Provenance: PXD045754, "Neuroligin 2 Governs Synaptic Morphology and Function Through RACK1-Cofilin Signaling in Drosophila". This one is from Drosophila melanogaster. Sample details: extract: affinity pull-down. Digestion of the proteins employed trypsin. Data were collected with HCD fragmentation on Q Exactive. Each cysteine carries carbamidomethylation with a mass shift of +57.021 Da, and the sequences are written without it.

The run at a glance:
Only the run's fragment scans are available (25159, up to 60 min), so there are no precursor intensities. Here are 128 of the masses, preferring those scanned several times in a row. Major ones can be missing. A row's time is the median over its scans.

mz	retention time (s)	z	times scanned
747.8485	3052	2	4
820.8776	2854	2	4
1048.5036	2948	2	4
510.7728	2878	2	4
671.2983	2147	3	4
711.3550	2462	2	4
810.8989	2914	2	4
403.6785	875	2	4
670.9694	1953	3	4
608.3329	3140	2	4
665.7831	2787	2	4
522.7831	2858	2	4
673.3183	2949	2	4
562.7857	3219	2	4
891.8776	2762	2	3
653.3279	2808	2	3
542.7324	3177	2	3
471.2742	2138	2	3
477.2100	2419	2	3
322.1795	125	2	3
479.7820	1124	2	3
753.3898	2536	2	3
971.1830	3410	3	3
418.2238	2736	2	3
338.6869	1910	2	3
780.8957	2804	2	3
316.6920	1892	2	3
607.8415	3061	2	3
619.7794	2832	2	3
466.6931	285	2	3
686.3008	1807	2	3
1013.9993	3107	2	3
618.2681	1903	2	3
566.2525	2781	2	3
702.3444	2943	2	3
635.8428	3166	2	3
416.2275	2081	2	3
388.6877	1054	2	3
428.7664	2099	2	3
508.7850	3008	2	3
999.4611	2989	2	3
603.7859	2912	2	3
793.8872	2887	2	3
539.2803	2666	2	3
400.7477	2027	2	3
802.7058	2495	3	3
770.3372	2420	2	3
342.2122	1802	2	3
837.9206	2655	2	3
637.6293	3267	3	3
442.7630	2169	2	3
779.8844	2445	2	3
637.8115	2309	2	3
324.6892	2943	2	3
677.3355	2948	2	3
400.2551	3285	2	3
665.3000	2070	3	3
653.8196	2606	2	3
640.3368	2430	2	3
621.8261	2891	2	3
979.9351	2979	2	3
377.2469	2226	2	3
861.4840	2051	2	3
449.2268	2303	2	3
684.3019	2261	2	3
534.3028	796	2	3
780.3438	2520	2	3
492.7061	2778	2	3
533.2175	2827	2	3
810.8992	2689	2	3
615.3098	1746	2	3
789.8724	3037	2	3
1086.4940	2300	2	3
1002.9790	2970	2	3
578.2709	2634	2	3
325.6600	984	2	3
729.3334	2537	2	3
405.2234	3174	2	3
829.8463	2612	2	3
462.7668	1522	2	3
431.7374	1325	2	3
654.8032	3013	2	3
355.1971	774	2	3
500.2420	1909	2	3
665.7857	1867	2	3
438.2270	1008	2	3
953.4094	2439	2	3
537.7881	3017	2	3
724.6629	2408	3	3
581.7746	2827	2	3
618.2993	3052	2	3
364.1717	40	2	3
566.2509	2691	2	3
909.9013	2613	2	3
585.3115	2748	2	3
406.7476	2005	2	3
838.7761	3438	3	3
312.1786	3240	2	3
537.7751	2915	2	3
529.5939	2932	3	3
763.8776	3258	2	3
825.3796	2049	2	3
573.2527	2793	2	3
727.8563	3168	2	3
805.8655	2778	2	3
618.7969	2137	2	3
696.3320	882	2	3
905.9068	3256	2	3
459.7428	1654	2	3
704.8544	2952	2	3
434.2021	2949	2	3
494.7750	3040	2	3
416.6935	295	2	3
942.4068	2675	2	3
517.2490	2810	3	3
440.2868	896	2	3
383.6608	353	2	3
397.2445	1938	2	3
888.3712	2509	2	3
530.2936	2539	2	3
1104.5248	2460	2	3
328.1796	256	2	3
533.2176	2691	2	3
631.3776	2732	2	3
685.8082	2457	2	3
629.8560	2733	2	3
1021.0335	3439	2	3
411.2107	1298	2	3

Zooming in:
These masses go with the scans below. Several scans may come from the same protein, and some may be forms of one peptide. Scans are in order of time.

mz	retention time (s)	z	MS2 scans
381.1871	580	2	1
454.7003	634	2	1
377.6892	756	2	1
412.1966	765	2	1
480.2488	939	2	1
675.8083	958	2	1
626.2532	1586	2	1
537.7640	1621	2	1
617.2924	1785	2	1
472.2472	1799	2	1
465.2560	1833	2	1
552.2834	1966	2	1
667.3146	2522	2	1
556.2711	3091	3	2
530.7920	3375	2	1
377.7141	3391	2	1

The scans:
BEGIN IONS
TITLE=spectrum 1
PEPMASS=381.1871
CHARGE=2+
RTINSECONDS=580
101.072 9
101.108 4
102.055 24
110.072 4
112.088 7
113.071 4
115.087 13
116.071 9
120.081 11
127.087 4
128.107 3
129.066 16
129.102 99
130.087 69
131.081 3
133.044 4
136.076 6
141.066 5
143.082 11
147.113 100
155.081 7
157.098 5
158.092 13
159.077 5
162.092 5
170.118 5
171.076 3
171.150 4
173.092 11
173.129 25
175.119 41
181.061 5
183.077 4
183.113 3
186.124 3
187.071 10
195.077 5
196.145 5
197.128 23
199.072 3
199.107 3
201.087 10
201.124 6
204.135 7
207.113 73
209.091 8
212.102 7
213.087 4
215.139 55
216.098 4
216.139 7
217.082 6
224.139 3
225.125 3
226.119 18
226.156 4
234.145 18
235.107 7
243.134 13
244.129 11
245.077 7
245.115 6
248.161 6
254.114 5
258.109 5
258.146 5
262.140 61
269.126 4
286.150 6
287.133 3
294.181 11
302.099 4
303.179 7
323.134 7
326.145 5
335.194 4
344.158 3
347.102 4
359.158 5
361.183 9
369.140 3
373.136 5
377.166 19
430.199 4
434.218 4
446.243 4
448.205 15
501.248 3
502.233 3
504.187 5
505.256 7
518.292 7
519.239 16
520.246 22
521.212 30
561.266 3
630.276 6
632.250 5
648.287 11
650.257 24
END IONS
Interpretation: IEAADDK (prob. 0.99)
Source protein: Thioredoxin-1 (dhd, P47938)
Matched peaks: y1 at 147.113, y2 at 262.140, y3 at 377.166, y4 at 448.205, y5 at 519.239, y6 at 648.287, b2 at 243.134, y1-H2O at 129.102, y1-NH3 at 130.087, y2-H2O at 244.129, y2-NH3 at 245.115, y3-H2O at 359.158, y4-H2O at 430.199, y6-H2O at 630.276, b2-H2O at 225.125, a2 at 215.139, internal-AAD at 258.109, internal-ADD at 302.099, internal-AADD at 373.136, imm K at 101.108, imm E at 102.055

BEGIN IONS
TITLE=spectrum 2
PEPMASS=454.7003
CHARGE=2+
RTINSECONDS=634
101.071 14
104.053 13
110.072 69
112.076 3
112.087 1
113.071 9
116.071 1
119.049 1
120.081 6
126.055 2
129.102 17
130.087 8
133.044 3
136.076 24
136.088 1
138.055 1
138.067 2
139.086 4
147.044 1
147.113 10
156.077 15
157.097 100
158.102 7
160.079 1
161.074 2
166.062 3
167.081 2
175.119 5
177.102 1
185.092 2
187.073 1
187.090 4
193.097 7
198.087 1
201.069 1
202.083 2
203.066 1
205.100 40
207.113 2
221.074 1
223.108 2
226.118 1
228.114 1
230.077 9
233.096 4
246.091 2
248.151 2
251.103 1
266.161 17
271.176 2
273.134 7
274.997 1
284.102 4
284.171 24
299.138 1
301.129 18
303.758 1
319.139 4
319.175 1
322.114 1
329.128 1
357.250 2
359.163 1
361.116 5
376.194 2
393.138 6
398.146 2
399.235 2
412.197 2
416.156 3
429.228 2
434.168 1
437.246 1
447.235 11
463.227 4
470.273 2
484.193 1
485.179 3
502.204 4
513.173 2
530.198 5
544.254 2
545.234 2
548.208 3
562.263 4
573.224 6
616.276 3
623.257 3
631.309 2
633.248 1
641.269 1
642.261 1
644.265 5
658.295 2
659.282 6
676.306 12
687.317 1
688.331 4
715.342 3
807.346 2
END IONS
Interpretation: TMNDYHK (prob. 0.99)
Source protein: Thioredoxin-1 (dhd, P47938)
Matched peaks: y1 at 147.113, y2 at 284.171, y3 at 447.235, y4 at 562.263, y5 at 676.306, y6 at 807.346, b2 at 233.096, y1-H2O at 129.102, y1-NH3 at 130.087, y2-H2O at 266.161, y3-H2O at 429.228, y4-H2O at 544.254, y4-NH3 at 545.234, y5-H2O at 658.295, y5-NH3 at 659.282, b3-H2O at 329.128, a2 at 205.100, internal-MND at 361.116, internal-NDY at 393.138, internal-DYH at 416.156, internal-NDYH at 530.198, imm M at 104.053, imm H at 110.072, imm Y at 136.076

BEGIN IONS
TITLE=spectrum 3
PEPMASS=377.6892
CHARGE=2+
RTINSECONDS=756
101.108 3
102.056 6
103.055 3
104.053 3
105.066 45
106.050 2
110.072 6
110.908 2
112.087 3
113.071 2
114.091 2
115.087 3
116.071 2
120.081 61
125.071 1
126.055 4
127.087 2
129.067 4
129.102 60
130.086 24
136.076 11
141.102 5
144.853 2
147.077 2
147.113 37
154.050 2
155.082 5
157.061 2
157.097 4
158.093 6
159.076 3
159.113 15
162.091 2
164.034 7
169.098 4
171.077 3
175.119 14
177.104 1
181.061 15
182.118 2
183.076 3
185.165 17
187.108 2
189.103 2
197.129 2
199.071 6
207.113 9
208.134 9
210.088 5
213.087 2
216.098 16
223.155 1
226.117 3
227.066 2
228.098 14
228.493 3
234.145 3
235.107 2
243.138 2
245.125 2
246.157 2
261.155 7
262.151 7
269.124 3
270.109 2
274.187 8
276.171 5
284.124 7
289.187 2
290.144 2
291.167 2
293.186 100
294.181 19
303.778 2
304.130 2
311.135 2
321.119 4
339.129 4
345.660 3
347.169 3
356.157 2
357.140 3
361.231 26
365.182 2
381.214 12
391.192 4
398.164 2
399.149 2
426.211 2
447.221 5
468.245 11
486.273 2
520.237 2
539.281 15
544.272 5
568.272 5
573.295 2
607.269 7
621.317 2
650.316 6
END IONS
Interpretation: SQASSFK (prob. 0.99)
Source protein: Microsomal triacylglycerol transfer protein (Mtp, Q9VIH3)
Matched peaks: y1 at 147.113, y2 at 294.181, y3 at 381.214, y4 at 468.245, y5 at 539.281, b2 at 216.098, y1-H2O at 129.102, y1-NH3 at 130.086, y2-H2O at 276.171, y6-NH3 at 650.316, b2-NH3 at 199.071, b3-H2O at 269.124, b3-NH3 at 270.109, b4-H2O at 356.157, b4-NH3 at 357.140, imm K at 101.108, imm F at 120.081

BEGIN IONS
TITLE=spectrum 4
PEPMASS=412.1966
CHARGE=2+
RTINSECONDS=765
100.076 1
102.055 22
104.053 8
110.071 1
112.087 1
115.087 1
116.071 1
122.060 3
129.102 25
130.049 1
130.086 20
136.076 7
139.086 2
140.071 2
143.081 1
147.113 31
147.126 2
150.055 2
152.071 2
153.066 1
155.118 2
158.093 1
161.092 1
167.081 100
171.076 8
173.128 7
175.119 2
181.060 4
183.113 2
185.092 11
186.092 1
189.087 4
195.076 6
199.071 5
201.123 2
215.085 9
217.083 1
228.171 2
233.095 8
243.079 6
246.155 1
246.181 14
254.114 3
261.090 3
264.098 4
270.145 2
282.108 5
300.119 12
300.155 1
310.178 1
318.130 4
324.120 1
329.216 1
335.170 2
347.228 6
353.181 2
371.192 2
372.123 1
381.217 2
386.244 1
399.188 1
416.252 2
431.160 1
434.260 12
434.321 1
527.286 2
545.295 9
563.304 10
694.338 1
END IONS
Interpretation: EMESTVK (prob. 0.99)
Source protein: Thioredoxin-1 (dhd, P47938)
Matched peaks: y1 at 147.113, y2 at 246.181, y3 at 347.228, y4 at 434.260, y5 at 563.304, y6 at 694.338, b2 at 261.090, y1-H2O at 129.102, y1-NH3 at 130.086, y2-H2O at 228.171, y3-H2O at 329.216, y4-H2O at 416.252, y5-H2O at 545.295, b2-H2O at 243.079, b3-H2O at 372.123, a1 at 102.055, a2 at 233.095, internal-EST-H2O at 300.119, internal-EST at 318.130, imm M at 104.053

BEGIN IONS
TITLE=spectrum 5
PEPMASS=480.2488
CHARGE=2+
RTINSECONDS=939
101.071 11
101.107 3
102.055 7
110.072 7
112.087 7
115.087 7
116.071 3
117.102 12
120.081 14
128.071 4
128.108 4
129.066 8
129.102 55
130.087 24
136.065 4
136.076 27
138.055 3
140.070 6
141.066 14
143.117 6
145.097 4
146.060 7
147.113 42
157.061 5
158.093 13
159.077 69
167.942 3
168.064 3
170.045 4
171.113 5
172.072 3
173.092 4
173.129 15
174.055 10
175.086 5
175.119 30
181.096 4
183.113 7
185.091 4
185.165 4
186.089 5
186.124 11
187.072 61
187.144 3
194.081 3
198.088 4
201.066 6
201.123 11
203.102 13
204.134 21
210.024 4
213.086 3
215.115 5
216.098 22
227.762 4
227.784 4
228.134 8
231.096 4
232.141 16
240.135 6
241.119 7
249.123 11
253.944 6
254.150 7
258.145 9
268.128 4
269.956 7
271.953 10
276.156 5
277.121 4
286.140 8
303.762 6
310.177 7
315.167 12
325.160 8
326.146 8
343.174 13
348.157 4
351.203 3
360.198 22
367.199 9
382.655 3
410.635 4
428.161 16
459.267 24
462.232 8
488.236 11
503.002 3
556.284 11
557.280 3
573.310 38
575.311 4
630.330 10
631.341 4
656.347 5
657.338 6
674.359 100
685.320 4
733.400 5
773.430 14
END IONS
Interpretation: DAVTNVQGR (prob. 0.99)
Source protein: Putative ferric-chelate reductase 1 homolog (CG8399, Q8MSU3)
Matched peaks: y1 at 175.119, y2 at 232.141, y3 at 360.198, y4 at 459.267, y5 at 573.310, y6 at 674.359, y7 at 773.430, b2 at 187.072, b3 at 286.140, y1-NH3 at 158.093, y2-NH3 at 215.115, y3-NH3 at 343.174, y5-NH3 at 556.284, y6-H2O at 656.347, y6-NH3 at 657.338, b3-H2O at 268.128, a2 at 159.077, a3 at 258.145, internal-VTN at 315.167, imm Q at 101.071, imm R-NH3 at 112.087

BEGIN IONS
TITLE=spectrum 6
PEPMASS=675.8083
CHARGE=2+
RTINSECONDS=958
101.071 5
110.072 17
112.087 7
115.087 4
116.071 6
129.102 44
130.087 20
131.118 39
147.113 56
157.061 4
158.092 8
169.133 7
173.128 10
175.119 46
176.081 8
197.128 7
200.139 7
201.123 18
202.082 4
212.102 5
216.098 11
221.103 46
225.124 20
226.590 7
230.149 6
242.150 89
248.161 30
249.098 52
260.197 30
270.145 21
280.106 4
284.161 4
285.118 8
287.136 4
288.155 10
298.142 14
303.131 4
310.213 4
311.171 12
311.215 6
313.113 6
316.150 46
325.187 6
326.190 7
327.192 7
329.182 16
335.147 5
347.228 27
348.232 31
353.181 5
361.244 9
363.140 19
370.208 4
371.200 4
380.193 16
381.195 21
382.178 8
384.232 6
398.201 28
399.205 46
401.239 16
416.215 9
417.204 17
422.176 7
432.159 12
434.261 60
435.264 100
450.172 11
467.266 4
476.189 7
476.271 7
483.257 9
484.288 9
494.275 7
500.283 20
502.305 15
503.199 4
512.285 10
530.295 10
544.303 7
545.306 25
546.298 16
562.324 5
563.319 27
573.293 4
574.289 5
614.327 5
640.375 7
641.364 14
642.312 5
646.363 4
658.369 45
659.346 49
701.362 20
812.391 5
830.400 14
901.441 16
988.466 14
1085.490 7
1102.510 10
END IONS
Interpretation: (pyro)-QHNSAESNPVER (prob. 0.99)
Source protein: GH05406p (mRpS30, Q9VXP3)
Matched peaks: y1 at 175.119, y4 at 500.283, y5 at 614.327, y6 at 701.362, y7 at 830.400, y8 at 901.441, y9 at 988.466, y10 at 1102.510, b2 at 249.098, b3 at 363.140, b4 at 450.172, y1-NH3 at 158.092, y2-NH3 at 287.136, y4-NH3 at 483.257, y7-H2O at 812.391, y10-NH3 at 1085.490, b4-H2O at 432.159, b5-H2O at 503.199, a2 at 221.103, a3 at 335.147, a4 at 422.176, internal-NPV at 311.171, internal-SNPV at 398.201, imm Q at 101.071, imm H at 110.072, imm R-NH3 at 112.087

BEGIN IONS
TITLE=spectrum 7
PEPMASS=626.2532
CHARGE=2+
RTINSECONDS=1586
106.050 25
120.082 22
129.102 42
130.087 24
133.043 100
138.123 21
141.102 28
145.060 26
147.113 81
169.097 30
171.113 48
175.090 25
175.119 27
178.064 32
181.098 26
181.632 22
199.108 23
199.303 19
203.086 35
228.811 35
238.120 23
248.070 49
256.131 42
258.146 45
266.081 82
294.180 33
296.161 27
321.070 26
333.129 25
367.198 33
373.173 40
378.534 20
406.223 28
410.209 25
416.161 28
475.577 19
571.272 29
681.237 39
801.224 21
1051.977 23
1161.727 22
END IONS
Interpretation: SGLDPTPASCCS (prob. 0.99)
Source protein: Thioredoxin reductase 1, mitochondrial (Trxr1, P91938)
Matched peaks: y1 at 106.050, y2 at 266.081, y6 at 681.237, b2 at 145.060, b3 at 258.146, b4 at 373.173, b6 at 571.272, y2-H2O at 248.070, internal-PAS-H2O at 238.120, internal-PAS at 256.131, internal-PTP at 296.161, internal-PTPA at 367.198, internal-PASC at 416.161, imm C(cam) at 133.043

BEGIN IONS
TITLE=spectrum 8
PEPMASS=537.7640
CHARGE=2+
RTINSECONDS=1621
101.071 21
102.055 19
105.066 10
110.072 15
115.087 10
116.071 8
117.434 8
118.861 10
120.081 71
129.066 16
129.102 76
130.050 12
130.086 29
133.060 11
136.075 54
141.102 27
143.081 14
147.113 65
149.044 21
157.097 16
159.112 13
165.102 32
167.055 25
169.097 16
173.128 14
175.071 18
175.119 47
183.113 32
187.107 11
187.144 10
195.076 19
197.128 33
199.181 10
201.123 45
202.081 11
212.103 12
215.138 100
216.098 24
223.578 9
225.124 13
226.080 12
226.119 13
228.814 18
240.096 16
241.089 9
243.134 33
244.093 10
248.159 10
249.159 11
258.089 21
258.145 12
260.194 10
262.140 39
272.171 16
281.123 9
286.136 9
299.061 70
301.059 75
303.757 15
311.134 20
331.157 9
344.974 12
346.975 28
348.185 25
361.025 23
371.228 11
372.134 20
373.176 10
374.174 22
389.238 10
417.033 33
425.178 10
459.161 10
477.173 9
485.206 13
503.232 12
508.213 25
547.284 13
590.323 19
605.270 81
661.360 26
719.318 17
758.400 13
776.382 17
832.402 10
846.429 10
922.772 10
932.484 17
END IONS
Interpretation: ELINPCNSK (prob. 0.99)
Source protein: Inositol hexakisphosphate and diphosphoinositol-pentakisphosphate kinase (l(1)G0196, Q9VR59)
Matched peaks: y1 at 147.113, y3 at 348.185, y4 at 508.213, y5 at 605.270, y6 at 719.318, y7 at 832.402, b2 at 243.134, y1-H2O at 129.102, y1-NH3 at 130.086, y3-NH3 at 331.157, b2-H2O at 225.124, a1 at 102.055, a2 at 215.138, internal-NPC at 372.134, internal-PCNS at 459.161

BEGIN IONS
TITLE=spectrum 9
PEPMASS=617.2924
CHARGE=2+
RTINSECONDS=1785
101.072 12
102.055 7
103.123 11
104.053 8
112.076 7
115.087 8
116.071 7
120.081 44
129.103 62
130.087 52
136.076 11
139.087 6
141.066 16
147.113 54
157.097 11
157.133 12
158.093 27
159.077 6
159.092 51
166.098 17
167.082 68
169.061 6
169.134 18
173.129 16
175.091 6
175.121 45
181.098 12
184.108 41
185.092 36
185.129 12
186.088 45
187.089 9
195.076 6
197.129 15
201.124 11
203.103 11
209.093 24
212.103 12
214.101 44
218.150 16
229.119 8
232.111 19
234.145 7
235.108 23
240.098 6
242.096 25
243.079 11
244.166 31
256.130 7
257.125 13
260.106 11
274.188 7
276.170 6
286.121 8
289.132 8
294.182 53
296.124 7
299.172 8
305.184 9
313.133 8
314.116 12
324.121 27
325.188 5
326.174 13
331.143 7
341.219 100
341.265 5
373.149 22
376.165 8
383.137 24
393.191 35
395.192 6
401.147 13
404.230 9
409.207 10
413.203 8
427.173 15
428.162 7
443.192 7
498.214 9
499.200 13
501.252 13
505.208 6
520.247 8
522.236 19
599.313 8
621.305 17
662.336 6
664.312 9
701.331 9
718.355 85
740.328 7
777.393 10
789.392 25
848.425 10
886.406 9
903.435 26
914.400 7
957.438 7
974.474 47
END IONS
Interpretation: QMANAPVESMR (prob. 0.99)
Source protein: BcDNA.GH02220 (OXA1L, Q9Y171)
Matched peaks: y1 at 175.121, y3 at 393.191, y4 at 522.236, y5 at 621.305, y6 at 718.355, y7 at 789.392, y8 at 903.435, y9 at 974.474, b2 at 260.106, b3 at 331.143, y1-NH3 at 158.093, y2-NH3 at 289.132, y3-NH3 at 376.165, y4-NH3 at 505.208, y6-NH3 at 701.331, y8-NH3 at 886.406, y9-NH3 at 957.438, b2-H2O at 242.096, b2-NH3 at 243.079, b3-H2O at 313.133, b3-NH3 at 314.116, b4-H2O at 427.173, b4-NH3 at 428.162, b5-H2O at 498.214, b5-NH3 at 499.200, a1 at 101.072, a2 at 232.111, internal-ANA at 257.125, internal-PVE at 326.174, internal-PVES at 413.203, imm E at 102.055, imm M at 104.053

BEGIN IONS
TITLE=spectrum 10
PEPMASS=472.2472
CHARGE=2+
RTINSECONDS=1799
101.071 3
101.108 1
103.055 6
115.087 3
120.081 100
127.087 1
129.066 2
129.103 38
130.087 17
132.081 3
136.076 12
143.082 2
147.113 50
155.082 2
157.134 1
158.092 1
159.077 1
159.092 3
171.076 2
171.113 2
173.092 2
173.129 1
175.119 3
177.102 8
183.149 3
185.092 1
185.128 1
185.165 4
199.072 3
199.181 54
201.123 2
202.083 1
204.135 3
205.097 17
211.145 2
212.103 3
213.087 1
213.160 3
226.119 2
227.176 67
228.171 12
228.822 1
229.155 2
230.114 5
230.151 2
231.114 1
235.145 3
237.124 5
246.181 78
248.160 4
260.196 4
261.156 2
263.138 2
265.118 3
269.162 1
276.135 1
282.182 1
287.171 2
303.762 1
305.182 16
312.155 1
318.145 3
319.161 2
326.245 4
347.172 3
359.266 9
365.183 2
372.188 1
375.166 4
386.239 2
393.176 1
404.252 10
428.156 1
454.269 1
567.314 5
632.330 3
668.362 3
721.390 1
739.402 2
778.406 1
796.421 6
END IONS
Interpretation: FGATYVGTK (prob. 0.99)
Source protein: Mitochondrial import receptor subunit TOM40 homolog 1 (Tom40, Q9U4L6) (or a close relative)
Matched peaks: y1 at 147.113, y2 at 248.160, y3 at 305.182, y4 at 404.252, y5 at 567.314, y6 at 668.362, y7 at 739.402, y8 at 796.421, b2 at 205.097, b3 at 276.135, y1-H2O at 129.103, y1-NH3 at 130.087, y2-H2O at 230.151, y3-H2O at 287.171, y4-H2O at 386.239, y7-H2O at 721.390, y8-H2O at 778.406, a2 at 177.102, internal-GA-CO at 101.071, internal-GA at 129.066, internal-AT-H2O at 155.082, internal-GT at 159.077, internal-AT at 173.092, internal-GAT-H2O at 212.103, internal-GAT at 230.114, internal-YV-CO at 235.145, internal-TY-CO at 237.124, internal-YV at 263.138, internal-TY at 265.118, internal-GATY at 393.176, imm K at 101.108, imm F at 120.081, imm Y at 136.076

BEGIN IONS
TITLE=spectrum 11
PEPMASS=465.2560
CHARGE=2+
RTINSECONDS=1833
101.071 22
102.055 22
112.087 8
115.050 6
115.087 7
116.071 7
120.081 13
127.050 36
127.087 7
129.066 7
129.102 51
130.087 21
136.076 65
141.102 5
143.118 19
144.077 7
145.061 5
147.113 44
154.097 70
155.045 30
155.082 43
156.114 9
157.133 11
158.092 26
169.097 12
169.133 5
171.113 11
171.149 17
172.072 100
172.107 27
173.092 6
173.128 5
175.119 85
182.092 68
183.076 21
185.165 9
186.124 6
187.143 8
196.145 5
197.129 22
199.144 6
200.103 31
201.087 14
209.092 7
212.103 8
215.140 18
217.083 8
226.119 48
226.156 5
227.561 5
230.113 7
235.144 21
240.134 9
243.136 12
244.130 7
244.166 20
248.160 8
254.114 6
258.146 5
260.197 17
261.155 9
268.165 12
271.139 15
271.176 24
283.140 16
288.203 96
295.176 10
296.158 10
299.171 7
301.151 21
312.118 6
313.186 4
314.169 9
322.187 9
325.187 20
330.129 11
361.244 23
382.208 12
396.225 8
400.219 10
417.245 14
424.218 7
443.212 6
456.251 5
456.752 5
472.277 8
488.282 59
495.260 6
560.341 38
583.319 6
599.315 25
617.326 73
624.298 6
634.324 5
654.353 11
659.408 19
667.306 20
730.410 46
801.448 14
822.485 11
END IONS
Interpretation: QAIEAEIR (prob. 0.99)
Source protein: Transitional endoplasmic reticulum ATPase TER94 (TER94, Q7KN62)
Matched peaks: y1 at 175.119, y2 at 288.203, y3 at 417.245, y4 at 488.282, y5 at 617.326, y6 at 730.410, y7 at 801.448, b2 at 200.103, b3 at 313.186, y1-NH3 at 158.092, y2-NH3 at 271.176, y3-NH3 at 400.219, y5-H2O at 599.315, b2-H2O at 182.092, b2-NH3 at 183.076, b3-H2O at 295.176, b3-NH3 at 296.158, b4-H2O at 424.218, b5-H2O at 495.260, b6-H2O at 624.298, a1 at 101.071, a2 at 172.107, parent-H2O++ at 456.251, internal-EAE-H2O at 312.118, internal-AIE at 314.169, internal-EAE at 330.129, internal-IEAE at 443.212, imm E at 102.055, imm R-NH3 at 112.087, parent-H2O++ isotope at 456.752

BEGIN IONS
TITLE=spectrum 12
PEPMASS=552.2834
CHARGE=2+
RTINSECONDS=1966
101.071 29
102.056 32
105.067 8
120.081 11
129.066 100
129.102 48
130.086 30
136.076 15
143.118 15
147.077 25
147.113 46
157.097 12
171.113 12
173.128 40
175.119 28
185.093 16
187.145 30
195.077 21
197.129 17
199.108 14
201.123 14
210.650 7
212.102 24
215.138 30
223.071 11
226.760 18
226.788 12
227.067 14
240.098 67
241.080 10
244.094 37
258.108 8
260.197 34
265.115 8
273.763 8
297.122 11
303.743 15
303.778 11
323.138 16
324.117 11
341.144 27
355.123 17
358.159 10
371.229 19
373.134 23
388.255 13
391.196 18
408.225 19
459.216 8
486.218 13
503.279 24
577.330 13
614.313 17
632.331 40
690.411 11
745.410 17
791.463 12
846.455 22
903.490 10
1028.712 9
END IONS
Interpretation: EQTLEDQLK (prob. 0.99)
Source protein: Microsomal triacylglycerol transfer protein (Mtp, Q9VIH3)
Matched peaks: y1 at 147.113, y2 at 260.197, y3 at 388.255, y4 at 503.279, y5 at 632.331, y6 at 745.410, y7 at 846.455, b2 at 258.108, y1-H2O at 129.102, y1-NH3 at 130.086, y3-NH3 at 371.229, y5-H2O at 614.313, b2-H2O at 240.098, b2-NH3 at 241.080, b3-H2O at 341.144, a1 at 102.056, internal-EDQ-H2O at 355.123, internal-LED at 358.159, internal-EDQ at 373.134, internal-LEDQ at 486.218, imm Q at 101.071

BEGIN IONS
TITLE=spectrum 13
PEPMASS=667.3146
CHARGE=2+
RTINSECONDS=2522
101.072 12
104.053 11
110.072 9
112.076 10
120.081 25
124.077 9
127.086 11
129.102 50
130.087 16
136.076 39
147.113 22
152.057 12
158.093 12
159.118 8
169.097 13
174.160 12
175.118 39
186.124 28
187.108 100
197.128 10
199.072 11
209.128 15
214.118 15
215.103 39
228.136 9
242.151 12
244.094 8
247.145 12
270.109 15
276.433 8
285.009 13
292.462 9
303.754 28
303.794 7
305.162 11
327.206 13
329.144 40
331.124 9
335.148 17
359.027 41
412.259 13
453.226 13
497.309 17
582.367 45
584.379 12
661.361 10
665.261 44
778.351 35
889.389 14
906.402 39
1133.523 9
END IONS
Interpretation: DVNVQLSNECR (prob. 0.99)
Source protein: Protoporphyrinogen oxidase (Ppox, Q9VC52)
Matched peaks: y1 at 175.118, y2 at 335.148, y5 at 665.261, y6 at 778.351, y7 at 906.402, b2 at 215.103, b3 at 329.144, y1-NH3 at 158.093, y7-NH3 at 889.389, a2 at 187.108, internal-SNE at 331.124, imm Q at 101.072

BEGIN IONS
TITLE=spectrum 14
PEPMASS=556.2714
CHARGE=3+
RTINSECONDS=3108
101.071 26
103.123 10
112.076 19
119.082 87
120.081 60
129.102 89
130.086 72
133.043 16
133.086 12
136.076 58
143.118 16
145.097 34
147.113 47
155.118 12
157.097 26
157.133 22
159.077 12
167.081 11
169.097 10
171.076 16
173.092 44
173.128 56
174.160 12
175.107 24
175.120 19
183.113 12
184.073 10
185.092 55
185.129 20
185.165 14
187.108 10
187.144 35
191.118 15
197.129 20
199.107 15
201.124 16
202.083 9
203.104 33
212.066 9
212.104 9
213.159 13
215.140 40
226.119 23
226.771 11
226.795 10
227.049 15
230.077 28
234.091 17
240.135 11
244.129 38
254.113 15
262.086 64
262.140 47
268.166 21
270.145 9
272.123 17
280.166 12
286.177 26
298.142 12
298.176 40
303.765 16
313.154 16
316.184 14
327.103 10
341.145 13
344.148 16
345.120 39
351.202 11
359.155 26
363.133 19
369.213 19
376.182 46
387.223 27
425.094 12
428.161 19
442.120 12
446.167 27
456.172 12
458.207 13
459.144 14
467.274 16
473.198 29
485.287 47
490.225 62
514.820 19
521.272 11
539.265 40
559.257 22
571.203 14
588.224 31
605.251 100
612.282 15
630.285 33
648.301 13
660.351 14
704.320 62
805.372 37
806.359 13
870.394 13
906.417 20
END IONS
Interpretation: TCTTLALTTVDNNDK (prob. 0.99)
Source protein: Large ribosomal subunit protein eL8 (RpL7A, P46223)
Matched peaks: y1 at 147.113, y2 at 262.140, y3 at 376.182, y4 at 490.225, y5 at 605.251, y6 at 704.320, y7 at 805.372, y8 at 906.417, b2 at 262.086, b3 at 363.133, b6 at 648.301, y1-H2O at 129.102, y1-NH3 at 130.086, y2-H2O at 244.129, y3-NH3 at 359.155, y4-NH3 at 473.198, y5-NH3 at 588.224, y6-NH3++ at 344.148, b3-H2O at 345.120, b4-H2O at 446.167, b5-H2O at 559.257, b6-H2O at 630.285, a2 at 234.091, internal-TLA-H2O at 268.166, internal-TLA at 286.177, internal-TTL-H2O at 298.176, internal-TTL at 316.184, internal-TTLA at 387.223, internal-DNND at 459.144, imm C(cam) at 133.043

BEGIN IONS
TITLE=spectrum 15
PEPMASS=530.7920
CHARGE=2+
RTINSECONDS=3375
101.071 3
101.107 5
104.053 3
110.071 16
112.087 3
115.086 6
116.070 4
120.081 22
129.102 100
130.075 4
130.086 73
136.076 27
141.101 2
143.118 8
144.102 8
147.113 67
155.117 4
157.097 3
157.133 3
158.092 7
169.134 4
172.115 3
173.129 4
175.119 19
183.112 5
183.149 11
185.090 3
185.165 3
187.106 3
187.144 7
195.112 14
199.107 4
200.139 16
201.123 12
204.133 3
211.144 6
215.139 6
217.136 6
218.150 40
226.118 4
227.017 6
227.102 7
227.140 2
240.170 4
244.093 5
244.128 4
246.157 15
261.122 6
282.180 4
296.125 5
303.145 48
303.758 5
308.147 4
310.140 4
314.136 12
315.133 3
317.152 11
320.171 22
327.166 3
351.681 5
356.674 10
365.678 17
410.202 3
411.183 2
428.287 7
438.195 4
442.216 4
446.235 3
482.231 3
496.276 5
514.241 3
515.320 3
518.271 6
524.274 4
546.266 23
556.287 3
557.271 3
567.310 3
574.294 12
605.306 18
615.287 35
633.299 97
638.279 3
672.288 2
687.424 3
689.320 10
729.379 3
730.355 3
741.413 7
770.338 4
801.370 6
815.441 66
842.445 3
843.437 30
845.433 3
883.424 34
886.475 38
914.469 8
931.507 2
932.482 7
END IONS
Interpretation: YRPESPLAK (prob. 0.99)
Source protein: Large ribosomal subunit protein eL8 (RpL7A, P46223)
Matched peaks: y1 at 147.113, y2 at 218.150, y4 at 428.287, y5 at 515.320, y7 at 741.413, b2 at 320.171, b4 at 546.266, b5 at 633.299, b5++ at 317.152, b6 at 730.355, b6++ at 365.678, b7 at 843.437, b8 at 914.469, y1-H2O at 129.102, y1-NH3 at 130.086, y2-H2O at 200.139, y2-NH3 at 201.123, b2-NH3 at 303.145, b5-H2O at 615.287, b5-H2O++ at 308.147, b6-H2O++ at 356.674, a4 at 518.271, a5 at 605.306, a7 at 815.441, a8 at 886.475, internal-SP-CO at 157.097, internal-PL-CO at 183.149, internal-SP at 185.090, internal-PE-CO at 199.107, internal-PL at 211.144, internal-PE at 227.102, internal-PLA at 282.180, internal-PES-H2O at 296.125, internal-PES at 314.136, internal-PESPL at 524.274, imm K at 101.107, imm R-NH3 at 112.087, imm Y at 136.076

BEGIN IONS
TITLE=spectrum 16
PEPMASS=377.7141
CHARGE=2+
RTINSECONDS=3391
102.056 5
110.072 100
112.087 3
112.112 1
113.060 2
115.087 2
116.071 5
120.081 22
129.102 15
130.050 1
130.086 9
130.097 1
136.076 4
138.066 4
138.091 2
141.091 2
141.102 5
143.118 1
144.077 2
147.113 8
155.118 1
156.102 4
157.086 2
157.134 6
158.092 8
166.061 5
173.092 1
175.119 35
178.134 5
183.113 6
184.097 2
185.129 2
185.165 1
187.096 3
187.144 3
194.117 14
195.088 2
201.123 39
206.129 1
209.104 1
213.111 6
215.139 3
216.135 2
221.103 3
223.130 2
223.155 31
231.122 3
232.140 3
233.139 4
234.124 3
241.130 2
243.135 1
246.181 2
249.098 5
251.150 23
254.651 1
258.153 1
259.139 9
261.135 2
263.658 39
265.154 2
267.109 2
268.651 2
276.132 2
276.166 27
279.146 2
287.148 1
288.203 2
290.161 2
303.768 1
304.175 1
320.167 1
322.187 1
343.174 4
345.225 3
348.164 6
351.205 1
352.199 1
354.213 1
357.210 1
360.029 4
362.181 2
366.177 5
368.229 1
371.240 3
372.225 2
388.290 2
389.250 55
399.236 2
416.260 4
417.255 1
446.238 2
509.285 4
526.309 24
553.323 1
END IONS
Interpretation: unidentified

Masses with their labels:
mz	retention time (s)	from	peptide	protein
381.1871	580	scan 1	IEAADDK	dhd
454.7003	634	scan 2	TMNDYHK	dhd
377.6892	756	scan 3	SQASSFK	Mtp
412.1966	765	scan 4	EMESTVK	dhd
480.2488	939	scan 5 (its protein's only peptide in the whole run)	DAVTNVQGR	CG8399 (rests on one peptide)
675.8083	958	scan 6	(pyro)-QHNSAESNPVER	mRpS30
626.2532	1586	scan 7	SGLDPTPASCCS	Trxr1
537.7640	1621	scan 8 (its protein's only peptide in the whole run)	ELINPCNSK	l(1)G0196 (rests on one peptide)
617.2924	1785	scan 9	QMANAPVESMR	OXA1L
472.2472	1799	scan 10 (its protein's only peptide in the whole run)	FGATYVGTK	Tom40 (or a close relative) (rests on one peptide)
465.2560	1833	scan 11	QAIEAEIR	TER94
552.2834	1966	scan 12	EQTLEDQLK	Mtp
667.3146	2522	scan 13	DVNVQLSNECR	Ppox
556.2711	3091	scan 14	TCTTLALTTVDNNDK	RpL7A
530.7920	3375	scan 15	YRPESPLAK	RpL7A
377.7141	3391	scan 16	no label	-

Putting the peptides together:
- Scans 1, 2 and 4: 3 peptides of Thioredoxin-1 (dhd, P47938). These scans cover residues 6-12, 14-20 and 36-42 of its 107 residues.
- Scans 3 and 12: 2 peptides of Microsomal triacylglycerol transfer protein (Mtp, Q9VIH3). These scans cover residues 287-295 and 644-650 of its 886 residues.
- Scans 14 and 15: 2 peptides of Large ribosomal subunit protein eL8 (RpL7A, P46223). These scans cover residues 107-115 and 203-217 of its 271 residues.